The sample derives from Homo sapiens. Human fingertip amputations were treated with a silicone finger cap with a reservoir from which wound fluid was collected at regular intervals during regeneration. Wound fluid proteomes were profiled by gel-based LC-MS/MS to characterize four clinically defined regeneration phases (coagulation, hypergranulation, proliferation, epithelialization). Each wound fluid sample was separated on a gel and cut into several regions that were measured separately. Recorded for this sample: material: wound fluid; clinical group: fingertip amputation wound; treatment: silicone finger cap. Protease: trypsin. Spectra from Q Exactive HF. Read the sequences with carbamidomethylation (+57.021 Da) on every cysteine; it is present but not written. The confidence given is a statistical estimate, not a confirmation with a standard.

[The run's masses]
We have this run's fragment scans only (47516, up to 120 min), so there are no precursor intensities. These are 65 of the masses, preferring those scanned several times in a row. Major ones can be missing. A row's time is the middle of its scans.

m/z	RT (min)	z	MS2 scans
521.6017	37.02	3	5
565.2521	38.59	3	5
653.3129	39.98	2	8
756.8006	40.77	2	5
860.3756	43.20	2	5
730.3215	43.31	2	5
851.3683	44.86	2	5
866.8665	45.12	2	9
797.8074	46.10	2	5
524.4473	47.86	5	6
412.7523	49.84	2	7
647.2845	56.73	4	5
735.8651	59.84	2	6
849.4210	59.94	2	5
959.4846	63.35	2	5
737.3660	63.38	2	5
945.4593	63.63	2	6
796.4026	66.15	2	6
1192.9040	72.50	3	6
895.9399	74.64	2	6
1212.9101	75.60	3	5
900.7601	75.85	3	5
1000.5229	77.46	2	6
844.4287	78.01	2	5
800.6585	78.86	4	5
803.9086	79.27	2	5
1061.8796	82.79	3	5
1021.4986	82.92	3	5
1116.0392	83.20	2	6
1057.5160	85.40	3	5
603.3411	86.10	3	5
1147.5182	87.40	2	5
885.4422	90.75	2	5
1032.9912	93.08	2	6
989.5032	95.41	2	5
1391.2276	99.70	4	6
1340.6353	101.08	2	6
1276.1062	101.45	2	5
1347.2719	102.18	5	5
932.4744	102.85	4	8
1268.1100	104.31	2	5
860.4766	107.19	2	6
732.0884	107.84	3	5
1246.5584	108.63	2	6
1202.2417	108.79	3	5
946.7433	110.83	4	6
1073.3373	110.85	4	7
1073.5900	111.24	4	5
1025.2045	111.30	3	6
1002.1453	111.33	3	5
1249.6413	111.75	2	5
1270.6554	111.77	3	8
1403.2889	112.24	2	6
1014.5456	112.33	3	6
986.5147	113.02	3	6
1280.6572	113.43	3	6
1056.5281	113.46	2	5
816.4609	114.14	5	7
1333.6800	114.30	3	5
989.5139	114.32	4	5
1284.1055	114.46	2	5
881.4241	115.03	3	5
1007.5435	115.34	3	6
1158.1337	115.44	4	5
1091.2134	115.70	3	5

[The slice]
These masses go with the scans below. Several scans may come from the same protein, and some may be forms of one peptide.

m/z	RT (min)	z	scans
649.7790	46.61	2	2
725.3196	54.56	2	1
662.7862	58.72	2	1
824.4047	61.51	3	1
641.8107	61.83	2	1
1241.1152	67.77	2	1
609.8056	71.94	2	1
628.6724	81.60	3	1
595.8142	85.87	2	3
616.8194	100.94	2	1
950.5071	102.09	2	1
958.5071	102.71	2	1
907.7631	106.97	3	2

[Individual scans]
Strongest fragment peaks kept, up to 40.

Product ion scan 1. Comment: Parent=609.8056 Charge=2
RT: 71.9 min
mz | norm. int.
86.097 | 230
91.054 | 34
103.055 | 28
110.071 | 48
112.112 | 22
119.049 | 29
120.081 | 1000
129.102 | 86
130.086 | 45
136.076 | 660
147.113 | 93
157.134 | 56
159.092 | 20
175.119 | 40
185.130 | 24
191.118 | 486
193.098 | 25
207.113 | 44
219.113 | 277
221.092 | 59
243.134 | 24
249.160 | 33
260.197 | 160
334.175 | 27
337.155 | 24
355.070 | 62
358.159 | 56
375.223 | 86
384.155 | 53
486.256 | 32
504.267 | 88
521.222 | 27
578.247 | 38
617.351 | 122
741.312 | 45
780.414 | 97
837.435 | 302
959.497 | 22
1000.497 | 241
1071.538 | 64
Labelled peaks:
| m/z | ion |
|---|---|
| 147.11 | y1 +K |
| 260.20 | y2 +L |
| 375.22 | y3 +D |
| 504.27 | y4 +E |
| 617.35 | y5 +I |
| 780.41 | y6 +Y |
| 837.44 | y7 +G |
| 1000.50 | y8 +Y |
| 1071.54 | y9 +A |
| 219.11 | b2 +FA |
| 129.10 | y1-H2O |
| 130.09 | y1-NH3 |
| 486.26 | y4-H2O |
| 191.12 | a2 |
| 193.10 | internal-YG-CO |
| 221.09 | internal-YG |
| 243.13 | internal-IE |
| 334.18 | internal-GYI |
| 358.16 | internal-IED |
| 384.16 | internal-YGY |
| 521.22 | internal-YIED |
| 86.10 | imm. L/I |
| 120.08 | imm. F |
| 136.08 | imm. Y |
Candidate sequences:
#1 FAYGYIEDLK (confidence 99%)

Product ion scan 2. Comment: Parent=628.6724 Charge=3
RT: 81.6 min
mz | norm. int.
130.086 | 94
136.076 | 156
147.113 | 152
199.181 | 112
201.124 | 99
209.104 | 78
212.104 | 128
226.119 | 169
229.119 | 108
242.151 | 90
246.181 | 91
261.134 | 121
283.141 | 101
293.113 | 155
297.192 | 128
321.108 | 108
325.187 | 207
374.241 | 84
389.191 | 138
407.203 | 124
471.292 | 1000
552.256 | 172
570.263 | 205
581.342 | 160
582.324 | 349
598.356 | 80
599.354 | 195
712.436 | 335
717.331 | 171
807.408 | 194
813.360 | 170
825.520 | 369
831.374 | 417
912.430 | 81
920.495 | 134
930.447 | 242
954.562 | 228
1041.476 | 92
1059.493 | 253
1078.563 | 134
Labelled peaks:
| m/z | ion |
|---|---|
| 147.11 | y1 +K |
| 246.18 | y2 +V |
| 374.24 | y4 +GA |
| 471.29 | y5 +P |
| 599.35 | y6 +Q |
| 712.44 | y7 +I |
| 825.52 | y8 +L |
| 954.56 | y9 +E |
| 407.20 | b3 +(ac)-VHQ |
| 570.26 | b4 +Y |
| 717.33 | b5 +F |
| 831.37 | b6 +N |
| 930.45 | b7 +V |
| 1059.49 | b8 +E |
| 130.09 | y1-NH3 |
| 582.32 | y6-NH3 |
| 261.13 | b2-H2O |
| 389.19 | b3-H2O |
| 552.26 | b4-H2O |
| 813.36 | b6-H2O |
| 912.43 | b7-H2O |
| 1041.48 | b8-H2O |
| 201.12 | internal-VE-CO |
| 226.12 | internal-QP |
| 229.12 | internal-VE |
| 242.15 | internal-IQ |
| 283.14 | internal-QPG |
| 325.19 | internal-PGAV |
| 136.08 | imm. Y |
Candidate sequences:
#1 (ac)-VHQYFNVELIQPGAVK (confidence 85%)

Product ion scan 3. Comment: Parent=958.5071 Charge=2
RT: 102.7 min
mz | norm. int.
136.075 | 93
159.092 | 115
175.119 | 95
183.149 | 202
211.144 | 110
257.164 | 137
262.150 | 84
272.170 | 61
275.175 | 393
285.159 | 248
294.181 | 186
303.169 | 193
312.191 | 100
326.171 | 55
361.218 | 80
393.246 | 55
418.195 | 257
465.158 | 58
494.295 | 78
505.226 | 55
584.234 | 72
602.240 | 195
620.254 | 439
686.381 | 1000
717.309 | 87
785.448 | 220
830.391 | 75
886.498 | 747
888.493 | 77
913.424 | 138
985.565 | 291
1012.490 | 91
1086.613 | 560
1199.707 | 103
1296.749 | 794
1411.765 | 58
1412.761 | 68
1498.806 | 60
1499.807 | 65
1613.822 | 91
Labelled peaks:
| m/z | ion |
|---|---|
| 175.12 | y1 +R |
| 262.15 | y2 +S |
| 361.22 | y3 +V |
| 686.38 | y6 +PVE |
| 785.45 | y7 +V |
| 886.50 | y8 +T |
| 985.57 | y9 +V |
| 1086.61 | y10 +T |
| 1296.75 | y12 +PI |
| 1411.77 | y13 +D |
| 1498.81 | y14 +S |
| 1613.82 | y15 +D |
| 303.17 | b2 +(ac)-LF |
| 418.20 | b3 +D |
| 505.23 | b4 +S |
| 620.25 | b5 +D |
| 717.31 | b6 +P |
| 830.39 | b7 +I |
| 285.16 | b2-H2O |
| 602.24 | b5-H2O |
| 913.42 | b8-H2O |
| 1012.49 | b9-H2O |
| 275.18 | a2 |
| 183.15 | internal-PI-CO |
| 211.14 | internal-PI |
| 294.18 | internal-PIT-H2O |
| 312.19 | internal-PIT |
| 326.17 | internal-DPI |
| 465.16 | internal-FDSD |
| 1412.76 | y13 isotope |
| 1499.81 | y14 isotope |
Candidate sequences:
#1 (ac)-LFDSDPITVTVPVEVSR (confidence 85%)

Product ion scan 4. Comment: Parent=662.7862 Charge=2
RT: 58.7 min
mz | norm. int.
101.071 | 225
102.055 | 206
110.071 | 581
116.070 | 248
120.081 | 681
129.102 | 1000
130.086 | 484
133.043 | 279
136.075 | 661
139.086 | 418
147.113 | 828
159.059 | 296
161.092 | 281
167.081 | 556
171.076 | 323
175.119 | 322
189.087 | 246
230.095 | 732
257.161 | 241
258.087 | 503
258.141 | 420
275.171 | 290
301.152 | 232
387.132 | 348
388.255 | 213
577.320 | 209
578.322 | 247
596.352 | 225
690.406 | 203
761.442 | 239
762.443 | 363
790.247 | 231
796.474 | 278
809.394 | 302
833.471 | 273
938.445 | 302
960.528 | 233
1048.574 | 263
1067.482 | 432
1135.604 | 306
Labelled peaks:
| m/z | ion |
|---|---|
| 147.11 | y1 +K |
| 275.17 | y2 +Q |
| 388.26 | y3 +I |
| 809.39 | y6 +NCF |
| 938.45 | y7 +E |
| 1067.48 | y8 +E |
| 258.09 | b2 +(+26)-CA |
| 387.13 | b3 +E |
| 790.25 | b6 +ENC |
| 129.10 | y1-H2O |
| 130.09 | y1-NH3 |
| 257.16 | y2-H2O |
| 258.14 | y2-NH3 |
| 159.06 | a1 |
| 230.10 | a2 |
| 101.07 | imm. Q |
| 102.06 | imm. E |
| 120.08 | imm. F |
| 133.04 | imm. C(cam) |
Candidate sequences:
#1 (+26)-CAEENCFIQK (confidence 85%)

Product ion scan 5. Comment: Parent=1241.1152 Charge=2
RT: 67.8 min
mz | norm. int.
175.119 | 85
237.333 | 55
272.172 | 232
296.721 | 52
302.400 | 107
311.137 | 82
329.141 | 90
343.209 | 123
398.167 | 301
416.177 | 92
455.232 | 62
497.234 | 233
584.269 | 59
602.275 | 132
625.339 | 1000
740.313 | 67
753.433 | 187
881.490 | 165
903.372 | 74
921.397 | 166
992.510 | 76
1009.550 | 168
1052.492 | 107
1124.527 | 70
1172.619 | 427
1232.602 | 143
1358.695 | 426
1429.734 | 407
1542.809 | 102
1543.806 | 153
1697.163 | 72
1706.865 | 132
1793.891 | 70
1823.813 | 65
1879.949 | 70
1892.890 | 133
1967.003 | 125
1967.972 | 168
Labelled peaks:
| m/z | ion |
|---|---|
| 175.12 | y1 +R |
| 272.17 | y2 +P |
| 343.21 | y3 +A |
| 625.34 | y6 +PGQ |
| 753.43 | y7 +K |
| 881.49 | y8 +Q |
| 1009.55 | y9 +Q |
| 1172.62 | y10 +Y |
| 1358.70 | y11 +W |
| 1429.73 | y12 +A |
| 1542.81 | y13 +L |
| 1879.95 | y16 +SSY |
| 1967.00 | y17 +S |
| 329.14 | b3 +(ac)-ASQ |
| 416.18 | b4 +S |
| 602.28 | b6 +VS |
| 1052.49 | b10 |
| 992.51 | y9-NH3 |
| 311.14 | b3-H2O |
| 398.17 | b4-H2O |
| 497.23 | b5-H2O |
| 584.27 | b6-H2O |
| 921.40 | b9-H2O |
| 1232.60 | parent-NH3++ |
| 1543.81 | y13 isotope |
Candidate sequences:
#1 (ac)-ASQSVSSSYLAWYQQKPGQAPR (confidence 85%)

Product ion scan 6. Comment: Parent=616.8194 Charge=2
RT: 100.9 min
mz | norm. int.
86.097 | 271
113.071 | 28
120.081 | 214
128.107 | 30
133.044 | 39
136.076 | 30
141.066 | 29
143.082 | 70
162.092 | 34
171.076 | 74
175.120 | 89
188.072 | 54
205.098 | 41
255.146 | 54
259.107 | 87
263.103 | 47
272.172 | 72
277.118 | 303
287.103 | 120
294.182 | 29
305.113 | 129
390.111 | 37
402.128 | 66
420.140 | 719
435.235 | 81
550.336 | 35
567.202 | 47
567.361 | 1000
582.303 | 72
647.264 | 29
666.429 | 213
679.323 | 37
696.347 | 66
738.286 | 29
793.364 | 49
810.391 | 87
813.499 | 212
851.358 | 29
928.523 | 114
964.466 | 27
Labelled peaks:
| m/z | ion |
|---|---|
| 175.12 | y1 +R |
| 567.36 | y5 |
| 666.43 | y6 +V |
| 813.50 | y7 +F |
| 928.52 | y8 +D |
| 305.11 | b2 +(ac)-DF |
| 420.14 | b3 +D |
| 550.34 | y5-NH3 |
| 287.10 | b2-H2O |
| 402.13 | b3-H2O |
| 277.12 | a2 |
| 263.10 | internal-FD |
| 294.18 | internal-VPP |
| 120.08 | imm. F |
Candidate sequences:
#1 (ac)-DFDFVPPVVR (confidence 80%)

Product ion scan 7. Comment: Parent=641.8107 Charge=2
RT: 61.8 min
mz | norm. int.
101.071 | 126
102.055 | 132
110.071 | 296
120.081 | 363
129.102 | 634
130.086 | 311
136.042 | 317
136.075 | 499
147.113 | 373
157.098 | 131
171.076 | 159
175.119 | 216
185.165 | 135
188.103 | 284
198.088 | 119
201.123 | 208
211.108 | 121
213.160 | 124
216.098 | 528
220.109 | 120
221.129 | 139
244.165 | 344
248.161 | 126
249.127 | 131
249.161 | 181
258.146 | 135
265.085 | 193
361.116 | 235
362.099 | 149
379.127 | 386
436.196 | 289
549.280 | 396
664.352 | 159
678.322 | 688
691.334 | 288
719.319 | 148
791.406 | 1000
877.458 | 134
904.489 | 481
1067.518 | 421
Labelled peaks:
| m/z | ion |
|---|---|
| 175.12 | y1 +R |
| 436.20 | y3 +CT |
| 549.28 | y4 +I |
| 678.32 | y5 +E |
| 791.41 | y6 +L |
| 904.49 | y7 +I |
| 1067.52 | y8 +M(diox) |
| 216.10 | b2 +NT |
| 379.13 | b3 +M(diox) |
| 198.09 | b2-H2O |
| 361.12 | b3-H2O |
| 362.10 | b3-NH3 |
| 188.10 | a2 |
| 265.09 | internal-TM(diox) |
| 102.06 | imm. E |
Candidate sequences:
#1 NTM(diox)ILEICTR (confidence 90%)

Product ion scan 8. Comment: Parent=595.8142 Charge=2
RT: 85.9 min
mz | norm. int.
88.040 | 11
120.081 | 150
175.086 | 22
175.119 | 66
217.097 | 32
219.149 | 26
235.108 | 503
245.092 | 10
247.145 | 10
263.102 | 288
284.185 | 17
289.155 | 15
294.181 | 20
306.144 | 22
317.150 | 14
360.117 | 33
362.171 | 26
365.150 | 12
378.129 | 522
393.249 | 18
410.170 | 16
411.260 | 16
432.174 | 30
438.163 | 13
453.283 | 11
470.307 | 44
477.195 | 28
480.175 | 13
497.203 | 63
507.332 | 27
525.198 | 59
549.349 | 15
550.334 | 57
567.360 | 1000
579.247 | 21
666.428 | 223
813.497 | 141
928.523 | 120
Labelled peaks:
| m/z | ion |
|---|---|
| 175.12 | y1 +R |
| 470.31 | y4 +PVV |
| 567.36 | y5 +P |
| 284.19 | y5++ |
| 666.43 | y6 +V |
| 813.50 | y7 +F |
| 928.52 | y8 +D |
| 263.10 | b2 +DF |
| 378.13 | b3 +D |
| 525.20 | b4 +F |
| 453.28 | y4-NH3 |
| 550.33 | y5-NH3 |
| 245.09 | b2-H2O |
| 360.12 | b3-H2O |
| 88.04 | a1 |
| 235.11 | a2 |
| 497.20 | a4 |
| 219.15 | internal-FV-CO |
| 247.15 | internal-FV |
| 294.18 | internal-VPP |
| 362.17 | internal-DFV |
| 393.25 | internal-VPPV |
| 410.17 | internal-FDF |
| 120.08 | imm. F |
Candidate sequences:
#1 DFDFVPPVVR (confidence 99%)

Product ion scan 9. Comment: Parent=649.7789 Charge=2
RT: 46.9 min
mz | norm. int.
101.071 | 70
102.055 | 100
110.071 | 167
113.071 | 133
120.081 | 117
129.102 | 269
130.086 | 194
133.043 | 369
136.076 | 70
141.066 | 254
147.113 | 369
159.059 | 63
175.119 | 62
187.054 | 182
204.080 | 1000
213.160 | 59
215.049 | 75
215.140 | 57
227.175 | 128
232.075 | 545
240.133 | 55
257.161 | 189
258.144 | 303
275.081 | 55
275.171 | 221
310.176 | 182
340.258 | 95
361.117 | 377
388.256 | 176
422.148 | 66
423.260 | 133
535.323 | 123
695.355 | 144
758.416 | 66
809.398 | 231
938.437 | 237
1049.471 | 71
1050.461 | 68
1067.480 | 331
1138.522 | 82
Relative to scan 4, the neutral mass is about 26.01 Da lighter. The peaks in common include scan 4's y1, y2, y3, y6, y7 and y8. Moved by the same mass: that scan's b2 to 232.08, b3 to 361.12.
Labelled peaks:
| m/z | ion |
|---|---|
| 147.11 | y1 +K |
| 275.17 | y2 +Q |
| 388.26 | y3 +I |
| 535.32 | y4 +F |
| 695.36 | y5 +C |
| 809.40 | y6 +N |
| 938.44 | y7 +E |
| 1067.48 | y8 +E |
| 1138.52 | y9 +A |
| 232.08 | b2 +CA |
| 361.12 | b3 +E |
| 129.10 | y1-H2O |
| 130.09 | y1-NH3 |
| 257.16 | y2-H2O |
| 258.14 | y2-NH3 |
| 1049.47 | y8-H2O |
| 1050.46 | y8-NH3 |
| 133.04 | a1 |
| 204.08 | a2 |
| 275.08 | internal-NC |
| 422.15 | internal-NCF |
| 101.07 | imm. Q |
| 102.06 | imm. E |
| 120.08 | imm. F |
Candidate sequences:
#1 CAEENCFIQK (confidence 99%)

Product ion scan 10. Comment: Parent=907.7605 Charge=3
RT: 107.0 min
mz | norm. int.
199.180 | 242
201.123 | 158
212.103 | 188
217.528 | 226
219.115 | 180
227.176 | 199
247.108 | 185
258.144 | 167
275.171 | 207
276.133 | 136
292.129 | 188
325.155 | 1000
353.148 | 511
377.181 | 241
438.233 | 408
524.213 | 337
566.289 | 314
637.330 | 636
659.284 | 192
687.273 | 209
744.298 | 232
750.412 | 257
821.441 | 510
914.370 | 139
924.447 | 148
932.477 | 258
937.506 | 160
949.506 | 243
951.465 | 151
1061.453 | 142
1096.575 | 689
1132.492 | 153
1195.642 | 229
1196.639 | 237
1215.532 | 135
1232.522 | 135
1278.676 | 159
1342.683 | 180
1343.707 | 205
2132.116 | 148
Labelled peaks:
| m/z | ion |
|---|---|
| 275.17 | y2 +QK |
| 438.23 | y3 +Y |
| 566.29 | y4 +Q |
| 637.33 | y5 +A |
| 750.41 | y6 +L |
| 821.44 | y7 +A |
| 949.51 | y8 +Q |
| 1096.58 | y9 +F |
| 1195.64 | y10 +V |
| 1342.68 | y11 +M(ox) |
| 353.15 | b2 +(+26)-YY |
| 524.21 | b5 +GGG |
| 687.27 | b6 +Y |
| 744.30 | b7 +G |
| 1232.52 | b12 |
| 258.14 | y2-NH3 |
| 932.48 | y8-NH3 |
| 1278.68 | y11-CH4SO |
| 914.37 | b9-H2O |
| 325.16 | a2 |
| 659.28 | a6 |
| 276.13 | internal-FQ |
| 292.13 | internal-QY |
| 1196.64 | y10 isotope |
Candidate sequences:
#1 (+26)-YYGGGYGSTQATFM(ox)VFQALAQYQK (confidence 85%)

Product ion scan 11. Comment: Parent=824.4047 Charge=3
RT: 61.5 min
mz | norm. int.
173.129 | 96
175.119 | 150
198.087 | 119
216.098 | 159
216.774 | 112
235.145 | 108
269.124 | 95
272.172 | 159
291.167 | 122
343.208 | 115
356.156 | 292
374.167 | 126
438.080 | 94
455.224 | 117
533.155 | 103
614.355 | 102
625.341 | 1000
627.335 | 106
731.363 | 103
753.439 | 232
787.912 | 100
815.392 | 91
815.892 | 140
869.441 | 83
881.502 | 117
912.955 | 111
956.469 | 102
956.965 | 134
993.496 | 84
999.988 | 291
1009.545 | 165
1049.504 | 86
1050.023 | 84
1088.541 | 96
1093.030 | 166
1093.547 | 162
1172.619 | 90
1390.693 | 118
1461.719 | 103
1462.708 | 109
Compared with scan 5, the neutral mass is about 10.02 Da lighter. Recurring here: scan 5's y1, y2, y3, y6, y7, y8, y9 and y10.
Labelled peaks:
| m/z | ion |
|---|---|
| 175.12 | y1 +R |
| 272.17 | y2 +P |
| 343.21 | y3 +A |
| 625.34 | y6 +PGQ |
| 753.44 | y7 +K |
| 881.50 | y8 +Q |
| 1009.55 | y9 +Q |
| 1172.62 | y10 +Y |
| 1390.69 | y11 +W(diox) |
| 1461.72 | y12 +A |
| 731.36 | y12++ |
| 787.91 | y13++ +L |
| 869.44 | y14++ +Y |
| 912.96 | y15++ +S |
| 956.47 | y16++ +S |
| 999.99 | y17++ +S |
| 1049.50 | y18++ +V |
| 1093.03 | y19++ +S |
| 374.17 | b4 |
| 269.12 | b3-H2O |
| 356.16 | b4-H2O |
| 455.22 | b5-H2O |
| 198.09 | internal-SQ-H2O |
| 216.10 | internal-SQ |
| 956.97 | y16++ isotope |
Candidate sequences:
#1 ASQSVSSSYLAW(diox)YQQKPGQAPR (confidence 90%)

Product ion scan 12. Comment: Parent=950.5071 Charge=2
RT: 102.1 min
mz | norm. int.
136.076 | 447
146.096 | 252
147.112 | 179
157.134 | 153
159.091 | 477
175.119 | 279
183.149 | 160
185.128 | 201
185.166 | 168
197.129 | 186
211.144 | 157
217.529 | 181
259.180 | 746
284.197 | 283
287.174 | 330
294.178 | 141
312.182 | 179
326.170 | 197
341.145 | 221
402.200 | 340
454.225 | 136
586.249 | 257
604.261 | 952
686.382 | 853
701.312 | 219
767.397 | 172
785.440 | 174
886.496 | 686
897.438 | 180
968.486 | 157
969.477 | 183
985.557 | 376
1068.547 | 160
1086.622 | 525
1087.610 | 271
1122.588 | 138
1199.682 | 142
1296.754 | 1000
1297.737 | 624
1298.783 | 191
Relative to scan 3, the neutral mass is about 16.00 Da lighter. Shared peaks include that scan's y1, y6, y7, y8, y9, y10 and y12. Moved by the same mass: that scan's b2 to 287.17, b3 to 402.20, b5 to 604.26, b6 to 701.31.
Labelled peaks:
| m/z | ion |
|---|---|
| 175.12 | y1 +R |
| 686.38 | y6 |
| 785.44 | y7 +V |
| 886.50 | y8 +T |
| 985.56 | y9 +V |
| 1086.62 | y10 +T |
| 1199.68 | y11 +I |
| 1296.75 | y12 +P |
| 287.17 | b2 +(+26)-LF |
| 402.20 | b3 +D |
| 604.26 | b5 +SD |
| 701.31 | b6 +P |
| 586.25 | b5-H2O |
| 897.44 | b8-H2O |
| 259.18 | a2 |
| 183.15 | internal-PI-CO |
| 197.13 | internal-VP |
| 211.14 | internal-PI |
| 326.17 | internal-DPI |
Candidate sequences:
#1 (+26)-LFDSDPITVTVPVEVSR (confidence 85%)

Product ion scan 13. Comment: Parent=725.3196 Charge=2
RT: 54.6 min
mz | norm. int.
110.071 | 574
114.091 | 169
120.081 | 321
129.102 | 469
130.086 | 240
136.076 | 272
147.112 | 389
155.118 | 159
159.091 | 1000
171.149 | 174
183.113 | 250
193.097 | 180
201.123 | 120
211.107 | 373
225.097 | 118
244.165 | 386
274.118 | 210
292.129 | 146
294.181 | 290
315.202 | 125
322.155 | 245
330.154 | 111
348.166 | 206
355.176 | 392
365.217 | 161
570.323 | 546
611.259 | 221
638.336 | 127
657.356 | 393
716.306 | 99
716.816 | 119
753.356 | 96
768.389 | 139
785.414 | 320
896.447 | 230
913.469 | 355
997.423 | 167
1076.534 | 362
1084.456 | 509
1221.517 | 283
Labelled peaks:
| m/z | ion |
|---|---|
| 147.11 | y1 +K |
| 294.18 | y2 +F |
| 365.22 | y3 +A |
| 638.34 | y5 +CL |
| 753.36 | y6 +D |
| 997.42 | y8 +ED |
| 1084.46 | y9 +S |
| 1221.52 | y10 +H |
| 611.26 | y10++ |
| 129.10 | y1-H2O |
| 130.09 | y1-NH3 |
| 211.11 | b2-H2O |
| 348.17 | b3-H2O |
| 114.09 | a1 |
| 201.12 | a2 |
| 716.31 | parent-H2O++ |
| 225.10 | internal-SH |
| 110.07 | imm. H |
| 120.08 | imm. F |
Candidate sequences:
#1 (ac)-VSHSEDDCLAFK (confidence 85%)

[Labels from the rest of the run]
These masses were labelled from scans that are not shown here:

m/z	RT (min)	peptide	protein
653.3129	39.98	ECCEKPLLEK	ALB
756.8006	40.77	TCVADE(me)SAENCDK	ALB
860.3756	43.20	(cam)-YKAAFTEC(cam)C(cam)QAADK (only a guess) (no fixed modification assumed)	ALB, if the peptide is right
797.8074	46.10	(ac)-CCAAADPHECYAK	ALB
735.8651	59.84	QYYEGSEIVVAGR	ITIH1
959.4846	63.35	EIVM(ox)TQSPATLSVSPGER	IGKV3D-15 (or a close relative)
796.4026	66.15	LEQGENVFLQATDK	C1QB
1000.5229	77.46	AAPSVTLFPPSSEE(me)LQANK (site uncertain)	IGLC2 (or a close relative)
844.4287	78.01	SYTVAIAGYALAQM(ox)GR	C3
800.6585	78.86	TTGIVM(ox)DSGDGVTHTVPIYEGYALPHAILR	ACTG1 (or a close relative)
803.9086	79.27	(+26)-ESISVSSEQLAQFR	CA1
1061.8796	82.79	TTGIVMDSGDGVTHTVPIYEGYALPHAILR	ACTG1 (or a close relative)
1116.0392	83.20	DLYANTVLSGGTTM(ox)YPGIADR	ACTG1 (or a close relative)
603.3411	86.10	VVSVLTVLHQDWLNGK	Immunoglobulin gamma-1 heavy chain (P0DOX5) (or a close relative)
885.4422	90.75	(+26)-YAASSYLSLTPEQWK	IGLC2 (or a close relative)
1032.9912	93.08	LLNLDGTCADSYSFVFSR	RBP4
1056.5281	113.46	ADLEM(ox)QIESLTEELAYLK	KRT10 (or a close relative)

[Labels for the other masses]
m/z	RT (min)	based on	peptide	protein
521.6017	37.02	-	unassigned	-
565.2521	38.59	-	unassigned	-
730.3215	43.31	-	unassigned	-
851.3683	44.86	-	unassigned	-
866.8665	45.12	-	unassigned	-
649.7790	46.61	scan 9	CAEENCFIQK	C3
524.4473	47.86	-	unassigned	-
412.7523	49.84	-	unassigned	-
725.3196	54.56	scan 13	(ac)-VSHSEDDCLAFK	C3
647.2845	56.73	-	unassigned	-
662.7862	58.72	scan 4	(+26)-CAEENCFIQK	C3
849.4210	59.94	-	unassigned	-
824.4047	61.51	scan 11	ASQSVSSSYLAW(diox)YQQKPGQAPR	IGKV3-20
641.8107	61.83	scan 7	NTM(diox)ILEICTR	C3
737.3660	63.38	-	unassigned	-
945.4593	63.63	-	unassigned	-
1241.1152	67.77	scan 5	(ac)-ASQSVSSSYLAWYQQKPGQAPR	IGKV3-20
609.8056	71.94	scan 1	FAYGYIEDLK	SERPINB1
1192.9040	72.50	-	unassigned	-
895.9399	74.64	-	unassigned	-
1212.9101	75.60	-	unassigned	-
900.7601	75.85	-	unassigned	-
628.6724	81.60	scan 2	(ac)-VHQYFNVELIQPGAVK	C3
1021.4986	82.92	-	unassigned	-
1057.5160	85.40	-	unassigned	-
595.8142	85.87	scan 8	DFDFVPPVVR	C3
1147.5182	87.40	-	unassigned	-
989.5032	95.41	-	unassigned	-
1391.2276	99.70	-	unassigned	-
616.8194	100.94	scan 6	(ac)-DFDFVPPVVR (uncertain)	C3, if the peptide is right
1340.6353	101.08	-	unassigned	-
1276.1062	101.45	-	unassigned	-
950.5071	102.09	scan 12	(+26)-LFDSDPITVTVPVEVSR	CLU
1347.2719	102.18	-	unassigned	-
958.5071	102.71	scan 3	(ac)-LFDSDPITVTVPVEVSR	CLU
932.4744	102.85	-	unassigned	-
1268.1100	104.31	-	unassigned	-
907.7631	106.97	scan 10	(+26)-YYGGGYGSTQATFM(ox)VFQALAQYQK	C3
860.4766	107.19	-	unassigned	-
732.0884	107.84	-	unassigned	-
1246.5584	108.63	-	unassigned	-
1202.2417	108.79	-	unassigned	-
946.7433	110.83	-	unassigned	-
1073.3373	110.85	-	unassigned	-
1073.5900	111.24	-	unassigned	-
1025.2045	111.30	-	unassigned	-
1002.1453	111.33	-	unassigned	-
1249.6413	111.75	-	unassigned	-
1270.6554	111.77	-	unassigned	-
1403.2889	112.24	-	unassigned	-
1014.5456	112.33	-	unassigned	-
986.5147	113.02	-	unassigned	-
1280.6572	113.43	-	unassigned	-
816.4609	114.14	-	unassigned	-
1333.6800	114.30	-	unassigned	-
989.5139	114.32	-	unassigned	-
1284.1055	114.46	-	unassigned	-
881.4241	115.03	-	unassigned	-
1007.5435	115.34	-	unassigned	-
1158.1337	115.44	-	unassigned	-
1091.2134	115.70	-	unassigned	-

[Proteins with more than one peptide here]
- Scans 2, 4, 7, 8, 9, 10 and 13: 6 peptides of Complement C3 (C3, P01024). These scans cover residues 1245-1254, 1261-1284, 1382-1391, 1451-1478 and 1513-1522 of its 1663 residues. Scan 6 may belong here too.